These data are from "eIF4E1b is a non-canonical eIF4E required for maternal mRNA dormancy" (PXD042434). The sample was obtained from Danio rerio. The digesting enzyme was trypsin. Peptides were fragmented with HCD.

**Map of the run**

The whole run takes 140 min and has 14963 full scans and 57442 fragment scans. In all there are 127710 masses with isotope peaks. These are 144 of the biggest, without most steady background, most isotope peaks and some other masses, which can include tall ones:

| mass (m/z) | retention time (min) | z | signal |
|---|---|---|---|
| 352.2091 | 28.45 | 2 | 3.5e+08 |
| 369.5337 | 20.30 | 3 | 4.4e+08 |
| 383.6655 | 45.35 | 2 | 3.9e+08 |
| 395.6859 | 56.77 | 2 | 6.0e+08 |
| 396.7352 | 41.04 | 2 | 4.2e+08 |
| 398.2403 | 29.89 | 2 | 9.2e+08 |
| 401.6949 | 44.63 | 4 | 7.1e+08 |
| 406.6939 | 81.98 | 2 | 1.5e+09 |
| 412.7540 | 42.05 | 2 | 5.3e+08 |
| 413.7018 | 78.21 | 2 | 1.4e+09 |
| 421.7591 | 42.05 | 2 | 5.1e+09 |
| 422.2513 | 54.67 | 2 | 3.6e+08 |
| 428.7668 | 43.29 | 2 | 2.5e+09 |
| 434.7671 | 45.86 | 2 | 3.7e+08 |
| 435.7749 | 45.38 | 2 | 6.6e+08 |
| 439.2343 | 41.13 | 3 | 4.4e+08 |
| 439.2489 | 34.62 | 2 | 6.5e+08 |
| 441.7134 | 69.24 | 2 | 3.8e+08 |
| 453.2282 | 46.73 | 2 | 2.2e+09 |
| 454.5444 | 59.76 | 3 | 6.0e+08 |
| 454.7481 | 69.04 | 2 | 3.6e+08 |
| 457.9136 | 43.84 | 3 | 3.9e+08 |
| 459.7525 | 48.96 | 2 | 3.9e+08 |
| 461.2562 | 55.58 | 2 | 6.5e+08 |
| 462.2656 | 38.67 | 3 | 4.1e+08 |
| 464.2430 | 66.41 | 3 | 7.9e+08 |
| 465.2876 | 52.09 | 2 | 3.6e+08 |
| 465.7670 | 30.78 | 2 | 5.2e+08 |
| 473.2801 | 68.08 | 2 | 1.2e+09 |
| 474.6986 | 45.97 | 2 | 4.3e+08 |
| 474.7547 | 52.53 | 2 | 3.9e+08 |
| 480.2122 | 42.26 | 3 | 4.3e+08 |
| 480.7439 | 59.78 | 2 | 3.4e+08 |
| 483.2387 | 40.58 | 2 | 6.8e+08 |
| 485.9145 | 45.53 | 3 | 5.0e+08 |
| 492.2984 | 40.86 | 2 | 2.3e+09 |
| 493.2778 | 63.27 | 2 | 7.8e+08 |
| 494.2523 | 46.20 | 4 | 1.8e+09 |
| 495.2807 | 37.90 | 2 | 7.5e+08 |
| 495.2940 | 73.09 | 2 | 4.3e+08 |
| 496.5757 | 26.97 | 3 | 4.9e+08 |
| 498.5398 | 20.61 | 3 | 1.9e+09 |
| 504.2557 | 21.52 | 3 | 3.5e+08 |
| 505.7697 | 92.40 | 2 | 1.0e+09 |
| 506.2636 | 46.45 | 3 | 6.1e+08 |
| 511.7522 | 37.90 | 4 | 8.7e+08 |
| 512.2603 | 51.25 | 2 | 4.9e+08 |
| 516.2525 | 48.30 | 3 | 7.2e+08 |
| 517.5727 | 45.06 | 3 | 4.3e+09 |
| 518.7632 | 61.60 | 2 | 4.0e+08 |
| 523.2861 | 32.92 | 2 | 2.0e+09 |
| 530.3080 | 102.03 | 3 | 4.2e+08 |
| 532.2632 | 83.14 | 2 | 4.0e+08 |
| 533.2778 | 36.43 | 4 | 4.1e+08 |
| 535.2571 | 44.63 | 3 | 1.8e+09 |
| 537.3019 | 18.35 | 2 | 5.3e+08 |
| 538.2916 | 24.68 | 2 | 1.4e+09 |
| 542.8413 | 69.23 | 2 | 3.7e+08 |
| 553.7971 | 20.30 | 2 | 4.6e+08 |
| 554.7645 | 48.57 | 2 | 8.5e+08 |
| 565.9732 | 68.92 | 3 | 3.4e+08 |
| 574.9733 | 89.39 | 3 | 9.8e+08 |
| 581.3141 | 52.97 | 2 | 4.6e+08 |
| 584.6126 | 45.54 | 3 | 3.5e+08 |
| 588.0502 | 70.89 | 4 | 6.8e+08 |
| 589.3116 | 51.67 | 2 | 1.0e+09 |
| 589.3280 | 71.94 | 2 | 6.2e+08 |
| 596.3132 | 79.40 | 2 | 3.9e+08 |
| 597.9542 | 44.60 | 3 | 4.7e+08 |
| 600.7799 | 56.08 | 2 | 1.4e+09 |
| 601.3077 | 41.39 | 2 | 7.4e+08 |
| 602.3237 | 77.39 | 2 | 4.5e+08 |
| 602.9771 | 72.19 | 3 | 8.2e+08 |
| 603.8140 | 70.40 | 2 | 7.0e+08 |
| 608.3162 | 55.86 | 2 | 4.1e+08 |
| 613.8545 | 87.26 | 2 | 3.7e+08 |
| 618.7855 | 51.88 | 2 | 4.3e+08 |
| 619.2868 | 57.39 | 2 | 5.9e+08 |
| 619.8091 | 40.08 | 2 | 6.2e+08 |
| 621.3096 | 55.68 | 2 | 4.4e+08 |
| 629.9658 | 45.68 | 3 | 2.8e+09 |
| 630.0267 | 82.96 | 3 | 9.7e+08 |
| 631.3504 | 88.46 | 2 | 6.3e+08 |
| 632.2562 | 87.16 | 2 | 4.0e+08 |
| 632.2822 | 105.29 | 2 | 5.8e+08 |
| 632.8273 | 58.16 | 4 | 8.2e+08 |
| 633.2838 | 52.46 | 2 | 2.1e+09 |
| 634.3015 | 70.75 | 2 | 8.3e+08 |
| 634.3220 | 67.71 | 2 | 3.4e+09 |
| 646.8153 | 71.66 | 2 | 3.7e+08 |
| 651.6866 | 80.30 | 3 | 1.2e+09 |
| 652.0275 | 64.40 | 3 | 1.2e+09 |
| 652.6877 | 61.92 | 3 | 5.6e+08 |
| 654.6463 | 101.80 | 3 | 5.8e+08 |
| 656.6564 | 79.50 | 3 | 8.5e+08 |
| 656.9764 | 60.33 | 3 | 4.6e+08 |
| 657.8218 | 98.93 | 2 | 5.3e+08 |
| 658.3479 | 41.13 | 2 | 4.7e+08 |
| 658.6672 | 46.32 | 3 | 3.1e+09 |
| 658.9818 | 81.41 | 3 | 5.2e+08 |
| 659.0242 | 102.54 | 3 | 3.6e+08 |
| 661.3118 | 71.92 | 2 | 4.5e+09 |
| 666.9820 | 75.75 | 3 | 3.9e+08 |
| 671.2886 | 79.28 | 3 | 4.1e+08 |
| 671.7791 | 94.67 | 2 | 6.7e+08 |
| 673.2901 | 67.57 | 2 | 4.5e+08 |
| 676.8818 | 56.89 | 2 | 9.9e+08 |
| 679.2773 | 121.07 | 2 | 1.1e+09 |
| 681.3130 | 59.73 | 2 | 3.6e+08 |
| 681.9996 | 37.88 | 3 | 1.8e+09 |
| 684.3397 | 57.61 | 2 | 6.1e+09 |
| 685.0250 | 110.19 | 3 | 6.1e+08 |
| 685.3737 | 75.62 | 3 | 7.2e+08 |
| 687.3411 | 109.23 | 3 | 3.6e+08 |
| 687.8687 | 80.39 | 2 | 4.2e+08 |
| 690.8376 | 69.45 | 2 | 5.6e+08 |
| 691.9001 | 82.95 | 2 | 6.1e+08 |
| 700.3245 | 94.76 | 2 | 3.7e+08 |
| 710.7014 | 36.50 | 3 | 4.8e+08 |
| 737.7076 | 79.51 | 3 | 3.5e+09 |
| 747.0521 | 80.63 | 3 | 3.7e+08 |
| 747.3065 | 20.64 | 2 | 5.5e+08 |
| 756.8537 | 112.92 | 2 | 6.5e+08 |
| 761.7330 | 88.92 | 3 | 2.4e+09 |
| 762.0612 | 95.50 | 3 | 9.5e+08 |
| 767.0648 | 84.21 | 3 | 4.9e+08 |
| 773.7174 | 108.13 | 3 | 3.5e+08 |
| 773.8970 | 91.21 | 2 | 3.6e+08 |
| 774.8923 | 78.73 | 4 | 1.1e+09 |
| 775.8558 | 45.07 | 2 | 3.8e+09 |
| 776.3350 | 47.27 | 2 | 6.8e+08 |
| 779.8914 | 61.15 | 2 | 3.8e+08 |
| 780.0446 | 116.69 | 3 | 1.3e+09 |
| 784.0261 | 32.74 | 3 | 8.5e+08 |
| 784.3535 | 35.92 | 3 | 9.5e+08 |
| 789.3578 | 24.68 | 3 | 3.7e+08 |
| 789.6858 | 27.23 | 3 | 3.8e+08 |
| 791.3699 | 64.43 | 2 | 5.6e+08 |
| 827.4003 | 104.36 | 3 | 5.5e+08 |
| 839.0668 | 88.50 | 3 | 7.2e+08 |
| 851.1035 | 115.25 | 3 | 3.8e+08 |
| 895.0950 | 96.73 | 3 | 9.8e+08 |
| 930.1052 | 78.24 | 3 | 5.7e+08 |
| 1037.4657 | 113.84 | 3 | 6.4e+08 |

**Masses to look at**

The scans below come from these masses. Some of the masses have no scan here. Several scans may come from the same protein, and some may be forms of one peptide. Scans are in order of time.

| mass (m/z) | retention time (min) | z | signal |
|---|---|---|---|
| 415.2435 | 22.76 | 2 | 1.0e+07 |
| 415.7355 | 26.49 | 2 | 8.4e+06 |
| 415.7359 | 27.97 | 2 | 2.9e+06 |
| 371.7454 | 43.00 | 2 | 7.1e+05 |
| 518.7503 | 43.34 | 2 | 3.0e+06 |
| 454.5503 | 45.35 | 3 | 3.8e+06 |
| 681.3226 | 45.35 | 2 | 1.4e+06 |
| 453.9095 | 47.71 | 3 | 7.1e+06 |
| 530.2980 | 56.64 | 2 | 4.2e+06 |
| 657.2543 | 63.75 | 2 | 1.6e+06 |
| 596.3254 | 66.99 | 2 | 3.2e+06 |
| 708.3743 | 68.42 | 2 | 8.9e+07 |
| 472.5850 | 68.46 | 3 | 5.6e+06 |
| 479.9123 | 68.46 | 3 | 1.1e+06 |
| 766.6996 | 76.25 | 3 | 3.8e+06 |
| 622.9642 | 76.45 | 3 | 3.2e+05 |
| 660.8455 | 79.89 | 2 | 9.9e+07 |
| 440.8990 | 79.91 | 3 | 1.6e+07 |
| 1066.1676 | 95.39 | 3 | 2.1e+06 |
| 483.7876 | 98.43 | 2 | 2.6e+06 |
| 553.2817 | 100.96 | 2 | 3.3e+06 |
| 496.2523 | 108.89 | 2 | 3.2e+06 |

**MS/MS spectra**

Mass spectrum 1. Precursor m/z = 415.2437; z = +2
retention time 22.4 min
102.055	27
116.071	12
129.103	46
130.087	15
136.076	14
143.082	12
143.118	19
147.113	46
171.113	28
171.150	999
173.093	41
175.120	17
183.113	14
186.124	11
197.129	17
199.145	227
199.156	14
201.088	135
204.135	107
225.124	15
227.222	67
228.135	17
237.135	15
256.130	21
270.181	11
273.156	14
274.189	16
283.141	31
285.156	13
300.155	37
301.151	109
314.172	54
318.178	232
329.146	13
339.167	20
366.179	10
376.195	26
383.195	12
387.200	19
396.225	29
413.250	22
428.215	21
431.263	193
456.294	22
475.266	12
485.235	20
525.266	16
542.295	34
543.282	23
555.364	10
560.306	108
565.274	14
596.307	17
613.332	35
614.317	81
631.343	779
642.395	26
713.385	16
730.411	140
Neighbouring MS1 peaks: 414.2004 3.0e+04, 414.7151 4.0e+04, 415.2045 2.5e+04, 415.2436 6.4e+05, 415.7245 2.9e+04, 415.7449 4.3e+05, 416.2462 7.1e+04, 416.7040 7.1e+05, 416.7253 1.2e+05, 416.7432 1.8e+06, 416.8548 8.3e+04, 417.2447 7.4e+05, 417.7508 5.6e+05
What each peak is:
- 147.113: y1 +K
- 204.135: y2 +G
- 318.178: y3 +N
- 431.263: y4 +L
- 560.306: y5 +E
- 631.343: y6 +A
- 730.411: y7 +V
- 199.145: b2 +VV
- 270.181: b3 +A
- 129.103: y1-H2O
- 130.087: y1-NH3
- 186.124: y2-H2O
- 301.151: y3-NH3
- 413.250: y4-H2O
- 542.295: y5-H2O
- 543.282: y5-NH3
- 613.332: y6-H2O
- 614.317: y6-NH3
- 713.385: y7-NH3
- 171.150: a2
- 143.118: int(VA-CO)
- 171.113: int(VA)
- 173.093: int(AE-CO)
- 201.088: int(AE)
- 228.135: int(LN)
- 285.156: int(LNG)
- 300.155: int(VAE)
- 314.172: int(AEL)
- 428.215: int(AELN)
- 102.055: imm(E)
Best hit: VVAELNGK (99%)
Protein: Large ribosomal subunit protein P2 (rplp2b, A7E2K4)

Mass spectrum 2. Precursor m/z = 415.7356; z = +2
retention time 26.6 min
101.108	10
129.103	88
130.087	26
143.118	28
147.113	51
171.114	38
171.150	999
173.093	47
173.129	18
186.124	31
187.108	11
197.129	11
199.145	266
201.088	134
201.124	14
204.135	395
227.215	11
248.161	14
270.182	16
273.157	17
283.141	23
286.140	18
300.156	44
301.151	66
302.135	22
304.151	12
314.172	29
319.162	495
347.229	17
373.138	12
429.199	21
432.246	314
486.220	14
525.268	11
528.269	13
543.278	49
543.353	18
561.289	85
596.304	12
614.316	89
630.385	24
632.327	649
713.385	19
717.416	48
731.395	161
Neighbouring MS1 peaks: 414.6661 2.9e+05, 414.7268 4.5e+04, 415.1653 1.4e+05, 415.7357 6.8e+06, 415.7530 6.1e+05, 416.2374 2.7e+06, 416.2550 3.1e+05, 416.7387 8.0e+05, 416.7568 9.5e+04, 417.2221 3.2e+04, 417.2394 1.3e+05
Relative to scan 1, the neutral mass is about 0.98 Da heavier. The peaks in common include that scan's b2, b3, y1 and y2. Shifted by that mass: that scan's y3 to 319.162, y4 to 432.246, y5 to 561.289, y6 to 632.327, y7 to 731.395.
What each peak is:
- 147.113: y1 +K
- 204.135: y2 +G
- 319.162: y3 +N(deam)
- 432.246: y4 +L
- 561.289: y5 +E
- 632.327: y6 +A
- 731.395: y7 +V
- 199.145: b2 +VV
- 270.182: b3 +A
- 129.103: y1-H2O
- 130.087: y1-NH3
- 186.124: y2-H2O
- 187.108: y2-NH3
- 301.151: y3-H2O
- 302.135: y3-NH3
- 543.278: y5-H2O
- 614.316: y6-H2O
- 713.385: y7-H2O
- 171.150: a2
- 143.118: int(VA-CO)
- 171.114: int(VA)
- 173.093: int(AE-CO)
- 201.088: int(AE)
- 286.140: int(LN(deam)G)
- 300.156: int(VAE)
- 314.172: int(AEL)
- 429.199: int(AELN(deam))
- 101.108: imm(K)
Best hit: VVAELN(deam)GK (99%)
Protein: Large ribosomal subunit protein P2 (rplp2b, A7E2K4)

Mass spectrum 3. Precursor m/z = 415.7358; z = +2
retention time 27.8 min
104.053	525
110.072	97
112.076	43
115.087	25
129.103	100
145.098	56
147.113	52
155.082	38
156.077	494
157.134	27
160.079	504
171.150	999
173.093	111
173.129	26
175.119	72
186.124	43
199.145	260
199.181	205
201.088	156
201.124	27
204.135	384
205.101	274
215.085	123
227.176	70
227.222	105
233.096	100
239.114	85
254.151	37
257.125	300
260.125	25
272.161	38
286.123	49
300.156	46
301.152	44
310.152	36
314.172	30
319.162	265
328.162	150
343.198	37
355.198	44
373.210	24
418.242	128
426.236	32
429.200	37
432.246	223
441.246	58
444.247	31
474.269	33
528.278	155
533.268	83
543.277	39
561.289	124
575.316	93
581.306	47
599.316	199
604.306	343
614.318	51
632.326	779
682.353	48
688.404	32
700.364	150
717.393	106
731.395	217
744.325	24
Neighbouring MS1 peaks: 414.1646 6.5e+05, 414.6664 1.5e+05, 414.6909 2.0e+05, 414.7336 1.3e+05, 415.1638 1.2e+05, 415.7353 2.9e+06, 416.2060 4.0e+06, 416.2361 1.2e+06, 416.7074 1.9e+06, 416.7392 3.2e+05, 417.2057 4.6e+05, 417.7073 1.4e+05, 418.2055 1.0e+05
Same precursor as scan 2. Recurring here: scan 2's b2, y1, y2, y3, y4, y5, y6 and y7.
What each peak is:
- 147.113: y1 +K
- 204.135: y2 +G
- 319.162: y3 +N(deam)
- 432.246: y4 +L
- 561.289: y5 +E
- 632.326: y6 +A
- 731.395: y7 +V
- 199.145: b2 +VV
- 129.103: y1-H2O
- 186.124: y2-H2O
- 301.152: y3-H2O
- 543.277: y5-H2O
- 614.318: y6-H2O
- 171.150: a2
- 300.156: int(VAE)
- 314.172: int(AEL)
- 429.200: int(AELN(deam))
Best hit: VVAELN(deam)GK (99%)
Protein: Large ribosomal subunit protein P2 (rplp2b, A7E2K4)

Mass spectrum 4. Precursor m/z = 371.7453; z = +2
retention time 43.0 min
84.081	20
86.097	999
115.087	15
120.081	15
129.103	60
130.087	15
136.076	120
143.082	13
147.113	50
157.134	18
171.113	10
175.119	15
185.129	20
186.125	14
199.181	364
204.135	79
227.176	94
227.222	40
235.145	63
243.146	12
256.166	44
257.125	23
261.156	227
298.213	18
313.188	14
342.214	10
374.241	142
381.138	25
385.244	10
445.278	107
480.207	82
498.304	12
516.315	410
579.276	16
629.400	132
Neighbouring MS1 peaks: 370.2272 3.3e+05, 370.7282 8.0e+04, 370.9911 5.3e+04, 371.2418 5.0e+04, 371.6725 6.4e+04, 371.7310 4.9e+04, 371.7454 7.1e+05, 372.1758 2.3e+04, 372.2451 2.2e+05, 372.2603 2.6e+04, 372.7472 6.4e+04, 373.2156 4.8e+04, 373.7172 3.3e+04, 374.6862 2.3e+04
What each peak is:
- 147.113: y1 +K
- 204.135: y2 +G
- 261.156: y3 +G
- 374.241: y4 +L
- 445.278: y5 +A
- 516.315: y6 +A
- 629.400: y7 +L
- 227.176: b2 +LL
- 298.213: b3 +A
- 129.103: y1-H2O
- 130.087: y1-NH3
- 186.125: y2-H2O
- 243.146: y3-H2O
- 199.181: a2
- 115.087: int(AA-CO)
- 143.082: int(AA)
- 157.134: int(LA-CO)
- 171.113: int(LG)
- 185.129: int(LA)
- 256.166: int(LAA)
- 313.188: int(AALG)
- 84.081: imm(K-NH3)
- 86.097: imm(L/I)
Best hit: LLAALGGK (99%)
Protein: Large ribosomal subunit protein P2 (rplp2b, A7E2K4)

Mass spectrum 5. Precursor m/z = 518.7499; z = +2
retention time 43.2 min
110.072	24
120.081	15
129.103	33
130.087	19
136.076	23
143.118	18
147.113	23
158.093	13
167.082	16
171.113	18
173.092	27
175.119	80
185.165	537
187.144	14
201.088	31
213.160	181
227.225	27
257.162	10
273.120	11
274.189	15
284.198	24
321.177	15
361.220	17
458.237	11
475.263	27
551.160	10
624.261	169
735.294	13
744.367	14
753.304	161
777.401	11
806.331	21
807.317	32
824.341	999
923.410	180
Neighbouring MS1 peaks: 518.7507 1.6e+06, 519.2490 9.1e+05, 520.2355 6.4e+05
What each peak is:
- 175.119: y1 +R
- 274.189: y2 +V
- 361.220: y3 +S
- 475.263: y4 +N
- 624.261: y5 +C[+45.9877]
- 753.304: y6 +E
- 824.341: y7 +A
- 923.410: y8 +V
- 213.160: b2 +IV
- 284.198: b3 +A
- 158.093: y1-NH3
- 257.162: y2-NH3
- 458.237: y4-NH3
- 735.294: y6-H2O
- 806.331: y7-H2O
- 807.317: y7-NH3
- 185.165: a2
- 143.118: int(VA-CO)
- 171.113: int(VA)
- 173.092: int(AE-CO)
- 201.088: int(AE)
Best hit: IVAEC[+45.9877]NSVR (90%)
Protein: Catenin alpha-1 (ctnna1, Q9PVF8)

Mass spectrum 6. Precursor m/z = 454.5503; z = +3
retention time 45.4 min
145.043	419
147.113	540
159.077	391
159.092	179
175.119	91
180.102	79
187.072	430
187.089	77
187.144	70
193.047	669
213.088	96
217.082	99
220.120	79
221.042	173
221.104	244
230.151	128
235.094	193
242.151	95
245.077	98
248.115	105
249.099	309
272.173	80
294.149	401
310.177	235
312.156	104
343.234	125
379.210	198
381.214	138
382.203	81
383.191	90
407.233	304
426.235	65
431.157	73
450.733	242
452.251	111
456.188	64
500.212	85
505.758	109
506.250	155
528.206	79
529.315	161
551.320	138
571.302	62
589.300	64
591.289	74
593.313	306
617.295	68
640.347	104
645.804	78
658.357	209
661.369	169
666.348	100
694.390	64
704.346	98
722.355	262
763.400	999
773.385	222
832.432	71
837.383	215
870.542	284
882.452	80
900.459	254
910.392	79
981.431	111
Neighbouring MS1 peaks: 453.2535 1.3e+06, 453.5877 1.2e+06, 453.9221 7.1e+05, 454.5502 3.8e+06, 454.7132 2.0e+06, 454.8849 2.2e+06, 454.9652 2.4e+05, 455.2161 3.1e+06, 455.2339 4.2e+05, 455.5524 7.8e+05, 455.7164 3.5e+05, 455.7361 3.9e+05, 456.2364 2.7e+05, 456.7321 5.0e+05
What each peak is:
- 147.113: y1 +K
- 310.177: y2 +Y
- 381.214: y3 +A
- 452.251: y4 +A
- 551.320: y5 +V
- 666.348: y6 +D
- 763.400: y7 +P
- 382.203: y7++
- 900.459: y8 +H
- 450.733: y8++
- 571.302: y10++ +LQ
- 645.804: y11++ +C[+45.9877]
- 221.042: b2 +AC[+45.9877]
- 910.392: b8
- 981.431: b9 +A
- 882.452: y8-H2O
- 505.758: y9-H2O++
- 506.250: y9-NH3++
- 193.047: a2
- 242.151: int(VAA)
- 312.156: int(PDV)
- 379.210: int(LQH)
- 383.191: int(PDVA)
- 528.206: int(C[+45.9877]LQH)
- 617.295: int(PDVAAY)
Best hit: AC[+45.9877]LQHPDVAAYK (90%)
Protein: Catenin alpha-1 (ctnna1, Q9PVF8)
Looks chimeric with: ADEWLM(ox)K (2+), giving b2 187.072, y2 294.149, y3 407.233, y4 593.313, y5 722.355, y6 837.383

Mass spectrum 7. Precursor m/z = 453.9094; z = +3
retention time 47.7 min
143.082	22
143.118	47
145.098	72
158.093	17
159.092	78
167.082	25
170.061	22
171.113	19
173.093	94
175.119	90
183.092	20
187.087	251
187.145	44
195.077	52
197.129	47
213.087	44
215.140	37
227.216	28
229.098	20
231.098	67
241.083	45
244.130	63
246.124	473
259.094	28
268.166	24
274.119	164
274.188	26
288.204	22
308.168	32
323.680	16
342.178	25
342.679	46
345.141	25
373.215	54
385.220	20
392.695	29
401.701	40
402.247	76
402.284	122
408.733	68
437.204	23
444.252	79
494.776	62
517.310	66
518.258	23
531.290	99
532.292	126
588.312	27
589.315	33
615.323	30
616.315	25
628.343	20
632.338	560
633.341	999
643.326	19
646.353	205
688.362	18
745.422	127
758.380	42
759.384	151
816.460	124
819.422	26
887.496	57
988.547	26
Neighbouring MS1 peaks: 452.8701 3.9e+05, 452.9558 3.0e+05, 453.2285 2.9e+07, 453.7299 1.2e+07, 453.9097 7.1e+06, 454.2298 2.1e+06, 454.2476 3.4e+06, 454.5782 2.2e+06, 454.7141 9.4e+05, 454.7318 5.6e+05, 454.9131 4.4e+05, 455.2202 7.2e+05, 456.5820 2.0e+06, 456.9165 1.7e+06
What each peak is:
- 402.284: y3 +VRK
- 517.310: y4 +D
- 646.353: y5 +E
- 323.680: y5++
- 745.422: y6 +V
- 373.215: y6++
- 816.460: y7 +A
- 408.733: y7++
- 887.496: y8 +A
- 444.252: y8++
- 988.547: y9 +T
- 494.776: y9++
- 259.094: b2 +EE
- 628.343: y5-H2O
- 241.083: b2-H2O
- 231.098: a2
- 244.130: int(TAA)
Best hit: EELTAAVEDVRK (99%)
Protein: Catenin alpha-1 (ctnna1, Q9PVF8)

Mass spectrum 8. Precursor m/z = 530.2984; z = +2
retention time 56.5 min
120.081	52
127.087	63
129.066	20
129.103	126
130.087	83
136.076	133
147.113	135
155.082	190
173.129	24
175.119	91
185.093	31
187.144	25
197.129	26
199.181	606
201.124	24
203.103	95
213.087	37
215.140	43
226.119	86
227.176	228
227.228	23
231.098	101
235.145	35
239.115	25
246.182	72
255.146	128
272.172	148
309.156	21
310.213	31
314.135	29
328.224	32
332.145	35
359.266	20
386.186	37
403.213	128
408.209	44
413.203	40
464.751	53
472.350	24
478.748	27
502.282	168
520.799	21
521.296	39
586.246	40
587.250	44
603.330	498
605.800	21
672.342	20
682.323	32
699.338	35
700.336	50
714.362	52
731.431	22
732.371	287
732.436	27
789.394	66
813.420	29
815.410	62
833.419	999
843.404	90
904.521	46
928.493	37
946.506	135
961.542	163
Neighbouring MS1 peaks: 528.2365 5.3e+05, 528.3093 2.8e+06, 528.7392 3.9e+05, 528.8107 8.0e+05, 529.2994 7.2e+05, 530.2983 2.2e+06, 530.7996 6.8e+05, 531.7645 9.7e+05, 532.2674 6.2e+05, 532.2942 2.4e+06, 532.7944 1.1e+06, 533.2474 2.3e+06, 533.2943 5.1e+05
What each peak is:
- 175.119: y1 +R
- 272.172: y2 +P
- 403.213: y3 +M
- 502.282: y4 +V
- 603.330: y5 +T
- 732.371: y6 +E
- 833.419: y7 +T
- 946.506: y8 +L
- 227.176: b2 +LL
- 328.224: b3 +T
- 255.146: y2-NH3
- 386.186: y3-NH3
- 714.362: y6-H2O
- 815.410: y7-H2O
- 408.209: y7-H2O++
- 928.493: y8-H2O
- 464.751: y8-H2O++
- 310.213: b3-H2O
- 199.181: a2
- 521.296: parent-H2O++
- 173.129: int(TV-CO)
- 187.144: int(LT-CO)
- 197.129: int(LT-H2O)
- 201.124: int(TV)
- 203.103: int(TE-CO)
- 213.087: int(TE-H2O)
- 215.140: int(LT)
- 231.098: int(TE)
- 314.135: int(TET-H2O)
- 332.145: int(TET)
Best hit: LLTETVMPR (99%)
Protein: Catenin alpha-1 (ctnna1, Q9PVF8)

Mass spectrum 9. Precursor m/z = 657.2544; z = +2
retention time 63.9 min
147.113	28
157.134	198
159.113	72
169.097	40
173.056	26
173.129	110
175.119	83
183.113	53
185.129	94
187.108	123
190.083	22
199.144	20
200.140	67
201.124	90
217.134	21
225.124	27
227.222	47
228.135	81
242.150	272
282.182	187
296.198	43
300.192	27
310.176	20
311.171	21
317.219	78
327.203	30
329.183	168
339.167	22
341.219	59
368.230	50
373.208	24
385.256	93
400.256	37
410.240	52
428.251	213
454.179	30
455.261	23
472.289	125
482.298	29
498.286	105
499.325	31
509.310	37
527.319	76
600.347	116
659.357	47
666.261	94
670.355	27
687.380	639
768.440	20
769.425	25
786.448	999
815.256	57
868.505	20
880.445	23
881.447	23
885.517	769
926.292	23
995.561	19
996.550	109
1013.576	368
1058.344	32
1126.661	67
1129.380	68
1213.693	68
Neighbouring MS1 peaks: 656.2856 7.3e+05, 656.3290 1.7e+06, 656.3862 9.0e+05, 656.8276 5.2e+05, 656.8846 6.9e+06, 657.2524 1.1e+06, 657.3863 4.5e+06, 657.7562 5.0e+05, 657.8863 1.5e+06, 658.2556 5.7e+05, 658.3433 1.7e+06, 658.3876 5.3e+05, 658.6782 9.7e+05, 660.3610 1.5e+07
What each peak is:
- 147.113: y1 +K
- 454.179: y4 +SAC[+45.9877]
- 666.261: y6 +PD
- 815.256: y7 +C[+45.9877]
- 1058.344: y9 +DQ
- 1129.380: y10 +A
- 185.129: b2 +AI
- 926.292: y8-NH3
- 157.134: a2
Best hit: AIADQC[+45.9877]PDSAC[+45.9877]K (90%)
Protein: Catenin alpha-1 (ctnna1, Q9PVF8)
Looks chimeric with: VSLQVVSQSPIR (2+), giving y1 175.119, b2 187.108, b3 300.192, y3 385.256, b4 428.251, y4 472.289, b5 527.319, y5 600.347, y6 687.380, y7 786.448, y8 885.517, y9 1013.576, y10 1126.661, y11 1213.693

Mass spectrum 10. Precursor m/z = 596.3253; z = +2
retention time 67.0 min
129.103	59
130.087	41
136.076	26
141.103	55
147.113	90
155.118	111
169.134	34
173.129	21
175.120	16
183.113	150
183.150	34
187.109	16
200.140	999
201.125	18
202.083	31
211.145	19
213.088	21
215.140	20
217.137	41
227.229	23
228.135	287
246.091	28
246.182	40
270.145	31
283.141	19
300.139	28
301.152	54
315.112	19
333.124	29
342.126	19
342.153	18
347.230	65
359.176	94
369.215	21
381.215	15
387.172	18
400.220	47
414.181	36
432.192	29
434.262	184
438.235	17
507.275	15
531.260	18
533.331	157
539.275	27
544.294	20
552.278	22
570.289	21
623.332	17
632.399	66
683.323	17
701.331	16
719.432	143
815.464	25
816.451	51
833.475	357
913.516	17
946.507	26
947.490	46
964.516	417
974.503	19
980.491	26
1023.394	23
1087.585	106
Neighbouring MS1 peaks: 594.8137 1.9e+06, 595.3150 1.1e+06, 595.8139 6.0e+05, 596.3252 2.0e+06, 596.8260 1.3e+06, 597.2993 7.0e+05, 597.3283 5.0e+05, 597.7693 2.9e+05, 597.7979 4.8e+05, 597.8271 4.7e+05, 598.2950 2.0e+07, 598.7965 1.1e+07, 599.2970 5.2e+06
What each peak is:
- 147.113: y1 +K
- 246.182: y2 +V
- 347.230: y3 +T
- 434.262: y4 +S
- 533.331: y5 +V
- 632.399: y6 +V
- 719.432: y7 +S
- 833.475: y8 +N
- 964.516: y9 +M
- 228.135: b2 +NL
- 359.176: b3 +M
- 129.103: y1-H2O
- 130.087: y1-NH3
- 815.464: y8-H2O
- 816.451: y8-NH3
- 946.507: y9-H2O
- 947.490: y9-NH3
- 200.140: a2
- 173.129: int(TV-CO)
- 183.113: int(TV-H2O)
- 187.109: int(SV)
- 201.125: int(TV)
- 202.083: int(NS)
- 246.091: int(MN)
- 283.141: int(NSV-H2O)
- 301.152: int(NSV)
- 315.112: int(MNS-H2O)
- 333.124: int(MNS)
- 400.220: int(NSVV)
- 432.192: int(MNSV)
Best hit: NLMNSVVSTVK (99%)
Protein: Catenin alpha-1 (ctnna1, Q9PVF8)

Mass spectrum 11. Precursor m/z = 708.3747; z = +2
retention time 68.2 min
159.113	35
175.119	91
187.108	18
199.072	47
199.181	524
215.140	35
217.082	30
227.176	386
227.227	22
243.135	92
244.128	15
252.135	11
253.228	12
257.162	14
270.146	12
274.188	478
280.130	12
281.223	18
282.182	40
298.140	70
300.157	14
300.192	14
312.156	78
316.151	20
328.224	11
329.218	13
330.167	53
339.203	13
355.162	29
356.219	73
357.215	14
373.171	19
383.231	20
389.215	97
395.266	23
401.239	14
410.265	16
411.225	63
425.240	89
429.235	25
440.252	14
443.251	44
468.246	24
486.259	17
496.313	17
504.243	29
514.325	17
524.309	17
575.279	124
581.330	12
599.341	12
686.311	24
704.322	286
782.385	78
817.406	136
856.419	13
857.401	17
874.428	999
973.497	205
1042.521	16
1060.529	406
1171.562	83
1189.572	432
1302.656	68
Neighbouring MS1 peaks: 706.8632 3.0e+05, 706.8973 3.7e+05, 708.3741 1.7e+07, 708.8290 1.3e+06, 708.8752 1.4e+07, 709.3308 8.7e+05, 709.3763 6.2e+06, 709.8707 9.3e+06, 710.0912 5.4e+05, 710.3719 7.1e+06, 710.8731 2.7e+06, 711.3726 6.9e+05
What each peak is:
- 175.119: y1 +R
- 274.188: y2 +V
- 389.215: y3 +D
- 504.243: y4 +D
- 575.279: y5 +A
- 704.322: y6 +E
- 817.406: y7 +I
- 874.428: y8 +G
- 973.497: y9 +V
- 1060.529: y10 +S
- 1189.572: y11 +E
- 1302.656: y12 +L
- 227.176: b2 +IL
- 356.219: b3 +E
- 443.251: b4 +S
- 599.341: b6 +VG
- 257.162: y2-NH3
- 686.311: y6-H2O
- 856.419: y8-H2O
- 857.401: y8-NH3
- 1042.521: y10-H2O
- 1171.562: y11-H2O
- 425.240: b4-H2O
- 524.309: b5-H2O
- 581.330: b6-H2O
- 199.181: a2
- 328.224: a3
- 159.113: int(SV-CO)
- 187.108: int(SV)
- 199.072: int(ES-H2O)
- 215.140: int(LE-CO)
- 217.082: int(ES)
- 243.135: int(LE)
- 244.128: int(SVG)
- 298.140: int(ESV-H2O)
- 300.157: int(GIE)
- 312.156: int(LES-H2O)
- 316.151: int(ESV)
- 330.167: int(LES)
- 357.215: int(SVGI)
- 373.171: int(ESVG)
- 429.235: int(LESV)
Best hit: ILESVGIEADDVR (99%)
Protein: Large ribosomal subunit protein P2 (rplp2b, A7E2K4)

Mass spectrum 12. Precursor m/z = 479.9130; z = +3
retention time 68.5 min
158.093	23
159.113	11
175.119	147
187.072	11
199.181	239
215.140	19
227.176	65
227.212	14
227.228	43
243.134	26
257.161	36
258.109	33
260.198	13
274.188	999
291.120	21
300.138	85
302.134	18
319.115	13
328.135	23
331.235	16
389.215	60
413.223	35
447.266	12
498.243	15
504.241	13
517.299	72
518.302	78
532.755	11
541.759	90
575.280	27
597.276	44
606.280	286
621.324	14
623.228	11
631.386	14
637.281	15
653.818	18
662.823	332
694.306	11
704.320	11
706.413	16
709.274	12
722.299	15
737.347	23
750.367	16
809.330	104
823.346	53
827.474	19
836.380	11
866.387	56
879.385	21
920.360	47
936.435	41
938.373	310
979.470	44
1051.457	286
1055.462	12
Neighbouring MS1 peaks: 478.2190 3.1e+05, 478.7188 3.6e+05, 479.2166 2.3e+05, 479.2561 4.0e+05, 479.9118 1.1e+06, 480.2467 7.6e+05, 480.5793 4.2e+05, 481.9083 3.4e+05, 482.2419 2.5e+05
What each peak is: none made
Best hit: no peptide assigned

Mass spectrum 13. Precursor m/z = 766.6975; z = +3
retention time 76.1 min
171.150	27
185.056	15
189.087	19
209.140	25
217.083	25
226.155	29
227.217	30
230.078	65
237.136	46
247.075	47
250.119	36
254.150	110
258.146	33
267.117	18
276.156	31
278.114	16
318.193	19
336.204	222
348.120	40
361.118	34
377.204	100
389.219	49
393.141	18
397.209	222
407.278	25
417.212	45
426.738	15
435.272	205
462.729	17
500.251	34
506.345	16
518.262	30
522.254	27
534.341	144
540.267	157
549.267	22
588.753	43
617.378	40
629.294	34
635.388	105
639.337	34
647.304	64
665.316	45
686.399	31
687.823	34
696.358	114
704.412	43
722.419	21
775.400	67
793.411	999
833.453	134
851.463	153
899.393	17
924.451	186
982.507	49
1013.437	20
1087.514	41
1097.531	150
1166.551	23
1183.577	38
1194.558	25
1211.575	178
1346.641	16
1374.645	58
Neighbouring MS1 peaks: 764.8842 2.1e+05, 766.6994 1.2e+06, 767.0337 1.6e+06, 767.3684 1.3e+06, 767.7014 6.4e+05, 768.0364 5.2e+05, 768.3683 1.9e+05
What each peak is:
- 276.156: y2 +EK
- 377.204: y3 +T
- 540.267: y4 +Y
- 639.337: y5 +V
- 696.358: y6 +G
- 793.411: y7 +P
- 397.209: y7++
- 924.451: y8 +M
- 462.729: y8++
- 1087.514: y9 +Y
- 336.204: b3 +VVH
- 435.272: b4 +V
- 534.341: b5 +V
- 635.388: b6 +T
- 722.419: b7 +S
- 851.463: b8 +E
- 982.507: b9 +M
- 1097.531: b10 +D
- 549.267: b10++
- 1211.575: b11 +N
- 1374.645: b12 +Y
- 687.823: b12++
- 258.146: y2-H2O
- 522.254: y4-H2O
- 775.400: y7-H2O
- 617.378: b6-H2O
- 704.412: b7-H2O
- 833.453: b8-H2O
- 1194.558: b11-NH3
- 171.150: a2
- 407.278: a4
- 506.345: a5
- 1183.577: a11
- 1346.641: a12
- 189.087: int(TS)
- 209.140: int(VH-CO)
- 217.083: int(SE)
- 230.078: int(DN)
- 237.136: int(VH)
- 247.075: int(MD)
- 250.119: int(NY-CO)
- 254.150: int(PGV)
- 278.114: int(NY)
- 361.118: int(MDN)
- 393.141: int(DNY)
- 417.212: int(PGVY)
- 518.262: int(PGVYT)
- 647.304: int(PGVYTE)
Best hit: VVHVVTSEMDNYMPGVYTEK (99%)
Protein: Catenin alpha-1 (ctnna1, Q9PVF8)

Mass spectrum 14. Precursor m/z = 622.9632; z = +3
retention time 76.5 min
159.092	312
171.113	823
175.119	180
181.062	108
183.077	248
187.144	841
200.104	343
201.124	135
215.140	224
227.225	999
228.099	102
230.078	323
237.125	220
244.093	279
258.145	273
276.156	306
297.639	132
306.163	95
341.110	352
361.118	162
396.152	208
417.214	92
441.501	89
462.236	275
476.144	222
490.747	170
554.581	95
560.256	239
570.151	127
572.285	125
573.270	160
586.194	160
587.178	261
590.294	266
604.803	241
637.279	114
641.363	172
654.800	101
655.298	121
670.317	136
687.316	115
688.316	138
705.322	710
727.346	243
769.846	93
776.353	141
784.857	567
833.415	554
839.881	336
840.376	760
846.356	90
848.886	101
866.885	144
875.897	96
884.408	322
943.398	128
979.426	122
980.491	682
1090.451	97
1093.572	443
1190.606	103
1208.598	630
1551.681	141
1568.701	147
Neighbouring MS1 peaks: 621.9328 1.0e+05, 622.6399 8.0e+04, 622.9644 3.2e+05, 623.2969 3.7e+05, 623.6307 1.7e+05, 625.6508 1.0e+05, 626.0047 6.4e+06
What each peak is:
- 276.156: y2 +EK
- 462.236: y3 +W
- 590.294: y4 +Q
- 705.322: y5 +D
- 833.415: y6 +K
- 417.214: y6++
- 980.491: y7 +F
- 490.747: y7++
- 1093.572: y8 +L
- 1208.598: y9 +D
- 604.803: y9++
- 670.317: y10++ +M
- 727.346: y11++ +N
- 1568.701: y12 +D
- 784.857: y12++
- 848.886: y13++ +Q
- 884.408: y14++ +A
- 171.113: b2 +VA
- 258.145: y2-H2O
- 572.285: y4-H2O
- 573.270: y4-NH3
- 687.316: y5-H2O
- 1551.681: y12-NH3
- 776.353: y12-NH3++
- 839.881: y13-H2O++
- 840.376: y13-NH3++
- 875.897: y14-NH3++
- 200.104: int(AQ)
- 230.078: int(DN)
- 244.093: int(QD)
- 361.118: int(DNM)
- 476.144: int(DNMD)
- 159.092: imm(W)
Best hit: VAQDNMDLFKDQWEK (99%)
Protein: Catenin alpha-1 (ctnna1, Q9PVF8)

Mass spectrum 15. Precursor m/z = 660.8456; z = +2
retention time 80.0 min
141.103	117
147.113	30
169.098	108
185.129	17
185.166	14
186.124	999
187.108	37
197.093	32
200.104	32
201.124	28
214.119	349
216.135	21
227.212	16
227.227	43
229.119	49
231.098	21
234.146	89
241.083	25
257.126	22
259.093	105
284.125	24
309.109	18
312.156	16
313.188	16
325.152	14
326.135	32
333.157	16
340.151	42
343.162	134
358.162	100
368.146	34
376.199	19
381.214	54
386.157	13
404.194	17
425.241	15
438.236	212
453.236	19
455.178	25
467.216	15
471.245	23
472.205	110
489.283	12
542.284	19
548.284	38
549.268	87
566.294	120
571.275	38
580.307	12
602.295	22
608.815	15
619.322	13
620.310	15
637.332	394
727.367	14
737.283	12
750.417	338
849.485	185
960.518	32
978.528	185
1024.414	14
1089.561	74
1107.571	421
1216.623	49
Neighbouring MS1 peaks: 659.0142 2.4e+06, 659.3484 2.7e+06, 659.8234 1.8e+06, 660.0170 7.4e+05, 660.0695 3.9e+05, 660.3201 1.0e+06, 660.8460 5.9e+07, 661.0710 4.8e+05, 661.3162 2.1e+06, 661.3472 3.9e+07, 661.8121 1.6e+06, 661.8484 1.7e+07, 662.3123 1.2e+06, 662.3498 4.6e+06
What each peak is:
- 147.113: y1 +K
- 234.146: y2 +S
- 381.214: y3 +F
- 438.236: y4 +G
- 566.294: y5 +Q
- 637.332: y6 +A
- 750.417: y7 +I
- 849.485: y8 +V
- 978.528: y9 +E
- 1107.571: y10 +E
- 214.119: b2 +NV
- 343.162: b3 +E
- 472.205: b4 +E
- 571.275: b5 +V
- 216.135: y2-H2O
- 548.284: y5-H2O
- 549.268: y5-NH3
- 619.322: y6-H2O
- 620.310: y6-NH3
- 960.518: y9-H2O
- 1089.561: y10-H2O
- 197.093: b2-NH3
- 325.152: b3-H2O
- 326.135: b3-NH3
- 455.178: b4-NH3
- 186.124: a2
- 185.129: int(IA)
- 200.104: int(AQ)
- 201.124: int(VE-CO)
- 229.119: int(VE)
- 231.098: int(EE-CO)
- 241.083: int(EE-H2O)
- 257.126: int(AQG)
- 259.093: int(EE)
- 313.188: int(IAQ)
- 333.157: int(QGF)
- 340.151: int(VEE-H2O)
- 358.162: int(VEE)
- 404.194: int(AQGF)
- 471.245: int(EEVI)
Best hit: NVEEVIAQGFSK (99%)
Protein: Large ribosomal subunit protein P2 (rplp2b, A7E2K4)

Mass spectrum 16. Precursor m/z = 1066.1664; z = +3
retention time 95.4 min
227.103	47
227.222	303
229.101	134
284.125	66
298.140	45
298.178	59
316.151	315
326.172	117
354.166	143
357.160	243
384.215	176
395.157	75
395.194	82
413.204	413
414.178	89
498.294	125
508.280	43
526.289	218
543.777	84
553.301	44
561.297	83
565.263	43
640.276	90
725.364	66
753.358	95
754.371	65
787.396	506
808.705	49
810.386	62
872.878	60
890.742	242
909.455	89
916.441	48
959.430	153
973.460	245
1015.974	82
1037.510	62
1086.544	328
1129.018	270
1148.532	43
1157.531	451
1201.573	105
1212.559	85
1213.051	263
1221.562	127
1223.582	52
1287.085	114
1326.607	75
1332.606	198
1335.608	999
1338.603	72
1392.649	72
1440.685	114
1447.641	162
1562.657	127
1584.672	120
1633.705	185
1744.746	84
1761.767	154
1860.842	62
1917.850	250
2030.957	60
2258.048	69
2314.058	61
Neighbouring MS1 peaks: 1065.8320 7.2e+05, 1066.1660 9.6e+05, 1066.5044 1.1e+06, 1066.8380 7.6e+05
What each peak is:
- 561.297: y4
- 787.396: y6 +PE
- 916.441: y7 +E
- 973.460: y8 +G
- 1086.544: y9 +L
- 543.777: y9++
- 1201.573: y10 +D
- 1332.606: y11 +M
- 1447.641: y12 +D
- 1562.657: y13 +D
- 1633.705: y14 +A
- 1761.767: y15 +Q
- 1860.842: y16 +V
- 1917.850: y17 +G
- 959.430: y17++
- 1015.974: y18++ +L
- 1129.018: y20++ +PE
- 2314.058: y21 +G
- 1157.531: y21++
- 1221.562: y22++ +Q
- 1287.085: y23++ +M
- 1335.608: y24++ +P
- 1440.685: y26++ +PL
- 316.151: b3 +SLD
- 413.204: b4 +P
- 526.289: b5 +L
- 1744.746: y15-NH3
- 872.878: y15-NH3++
- 1212.559: y22-H2O++
- 1213.051: y22-NH3++
- 1326.607: y24-H2O++
- 298.140: b3-H2O
- 395.194: b4-H2O
- 508.280: b5-H2O
- 1148.532: b11-NH3
- 498.294: a5
- 227.103: int(PE)
- 229.101: int(PM)
- 284.125: int(GPE)
- 326.172: int(LDP)
- 357.160: int(PMQ)
- 414.178: int(PMQG)
- 640.276: int(PMQGPE)
Best hit: SLDPLPMQGPELGVQADDMDLGEPEREEK with an M+1 precursor (99%)
Protein: Sorting and assembly machinery component 50 homolog A (samm50a, Q803G5)

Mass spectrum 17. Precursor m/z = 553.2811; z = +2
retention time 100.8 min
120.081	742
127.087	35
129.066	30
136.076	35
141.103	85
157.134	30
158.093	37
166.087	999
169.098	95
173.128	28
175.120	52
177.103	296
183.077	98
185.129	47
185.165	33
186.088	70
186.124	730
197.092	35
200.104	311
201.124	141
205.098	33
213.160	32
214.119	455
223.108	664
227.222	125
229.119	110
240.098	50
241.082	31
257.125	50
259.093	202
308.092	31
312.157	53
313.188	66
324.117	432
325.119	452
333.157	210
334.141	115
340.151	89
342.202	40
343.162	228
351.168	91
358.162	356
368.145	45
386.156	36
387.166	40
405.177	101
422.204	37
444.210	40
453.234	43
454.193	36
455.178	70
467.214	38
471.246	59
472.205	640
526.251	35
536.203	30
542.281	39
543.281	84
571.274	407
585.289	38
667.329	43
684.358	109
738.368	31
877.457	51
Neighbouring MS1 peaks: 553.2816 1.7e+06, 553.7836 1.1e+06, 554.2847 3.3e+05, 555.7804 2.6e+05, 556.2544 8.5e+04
Compared with scan 15, the neutral mass is about 215.13 Da lighter. Recurring here: scan 15's b2, b3, b4 and b5. Shifted by that mass: scan 15's y3 to 166.087 (y1 here), y4 to 223.108 (y2 here), y5 to 351.168 (y3 here), y6 to 422.204 (y4 here).
What each peak is:
- 166.087: y1 +F
- 223.108: y2 +G
- 351.168: y3 +Q
- 422.204: y4 +A
- 214.119: b2 +NV
- 343.162: b3 +E
- 472.205: b4 +E
- 571.274: b5 +V
- 684.358: b6 +I
- 205.098: y2-H2O
- 333.157: y3-H2O
- 334.141: y3-NH3
- 405.177: y4-NH3
- 197.092: b2-NH3
- 454.193: b4-H2O
- 455.178: b4-NH3
- 667.329: b6-NH3
- 738.368: b7-NH3
- 186.124: a2
- 444.210: a4
- 543.281: a5
- 157.134: int(IA-CO)
- 158.093: int(QG-CO)
- 185.129: int(IA)
- 185.165: int(VI-CO)
- 186.088: int(QG)
- 200.104: int(AQ)
- 201.124: int(VE-CO)
- 213.160: int(VI)
- 229.119: int(VE)
- 241.082: int(EE-H2O)
- 257.125: int(AQG)
- 259.093: int(EE)
- 313.188: int(IAQ)
- 340.151: int(VEE-H2O)
- 342.202: int(EVI)
- 358.162: int(VEE)
- 471.246: int(EEVI)
- 120.081: imm(F)
Best hit: NVEEVIAQGF (99%)
Protein: Large ribosomal subunit protein P2 (rplp2b, A7E2K4)

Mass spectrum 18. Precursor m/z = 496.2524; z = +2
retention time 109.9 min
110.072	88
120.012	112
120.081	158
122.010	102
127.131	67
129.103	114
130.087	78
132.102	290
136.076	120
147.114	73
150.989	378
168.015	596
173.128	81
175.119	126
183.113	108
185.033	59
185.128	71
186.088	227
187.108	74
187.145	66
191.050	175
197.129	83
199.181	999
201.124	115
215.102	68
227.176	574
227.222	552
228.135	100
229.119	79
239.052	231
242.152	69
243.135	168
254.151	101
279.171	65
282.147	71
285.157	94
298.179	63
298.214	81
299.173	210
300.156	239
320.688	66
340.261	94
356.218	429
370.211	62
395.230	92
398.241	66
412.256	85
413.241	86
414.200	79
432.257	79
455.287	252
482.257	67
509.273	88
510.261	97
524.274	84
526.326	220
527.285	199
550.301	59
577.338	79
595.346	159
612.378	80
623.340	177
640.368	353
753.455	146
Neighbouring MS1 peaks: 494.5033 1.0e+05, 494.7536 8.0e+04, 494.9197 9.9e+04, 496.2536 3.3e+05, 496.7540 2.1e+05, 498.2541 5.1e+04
What each peak is:
- 168.015: y1 +C[+45.9877]
- 239.052: y2 +A
- 227.176: b2 +LI
- 356.218: b3 +E
- 455.287: b4 +V
- 526.326: b5 +A
- 640.368: b6 +N
- 753.455: b7 +L
- 623.340: b6-NH3
- 199.181: a2
- 612.378: a6
- 282.147: int(EVA-H2O)
- 285.157: int(VAN)
- 299.173: int(ANL)
- 300.156: int(EVA)
- 370.211: int(ANLA)
- 398.241: int(VANL)
- 413.241: int(IEVA)
- 414.200: int(EVAN)
Best hit: LIEVANLAC[+45.9877] (90%)
Protein: Catenin alpha-1 (ctnna1, Q9PVF8)

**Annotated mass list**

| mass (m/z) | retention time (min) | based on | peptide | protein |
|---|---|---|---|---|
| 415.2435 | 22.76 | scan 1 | VVAELNGK | rplp2b |
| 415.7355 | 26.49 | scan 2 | VVAELN(deam)GK | rplp2b |
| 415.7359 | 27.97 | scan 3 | VVAELN(deam)GK | rplp2b |
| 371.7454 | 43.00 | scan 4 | LLAALGGK | rplp2b |
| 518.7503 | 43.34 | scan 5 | IVAEC[+45.9877]NSVR | ctnna1 |
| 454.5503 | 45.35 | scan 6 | AC[+45.9877]LQHPDVAAYK | ctnna1 |
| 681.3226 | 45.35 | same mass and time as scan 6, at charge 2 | AC[+45.9877]LQHPDVAAYK | ctnna1 |
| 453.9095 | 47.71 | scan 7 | EELTAAVEDVRK | ctnna1 |
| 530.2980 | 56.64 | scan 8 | LLTETVMPR | ctnna1 |
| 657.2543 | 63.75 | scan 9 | AIADQC[+45.9877]PDSAC[+45.9877]K | ctnna1 |
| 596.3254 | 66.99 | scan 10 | NLMNSVVSTVK | ctnna1 |
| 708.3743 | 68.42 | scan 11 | ILESVGIEADDVR | rplp2b |
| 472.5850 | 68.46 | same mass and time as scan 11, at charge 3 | ILESVGIEADDVR | rplp2b |
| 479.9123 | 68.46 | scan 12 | unknown | - |
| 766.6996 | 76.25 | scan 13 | VVHVVTSEMDNYMPGVYTEK | ctnna1 |
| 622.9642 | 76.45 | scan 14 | VAQDNMDLFKDQWEK | ctnna1 |
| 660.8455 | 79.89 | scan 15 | NVEEVIAQGFSK | rplp2b |
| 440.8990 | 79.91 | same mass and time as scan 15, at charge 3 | NVEEVIAQGFSK | rplp2b |
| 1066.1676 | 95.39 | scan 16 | SLDPLPMQGPELGVQADDMDLGEPEREEK with an M+1 precursor | samm50a |
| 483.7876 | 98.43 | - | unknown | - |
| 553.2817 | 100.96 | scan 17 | NVEEVIAQGF | rplp2b |
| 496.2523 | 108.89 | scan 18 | LIEVANLAC[+45.9877] | ctnna1 |

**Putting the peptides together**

- Scans 1, 2, 3, 4, 11, 15 and 17: 5 peptides of Large ribosomal subunit protein P2 (rplp2b, A7E2K4). These scans cover residues 8-15, 26-38 and 42-61 of its 114 residues.
- Scans 5, 6, 7, 8, 9, 10, 13, 14 and 18: 9 peptides of Catenin alpha-1 (ctnna1, Q9PVF8). These scans cover residues 88-99, 227-238, 333-341, 430-438, 479-493, 552-571, 578-586, 762-773 and 824-834 of its 907 residues.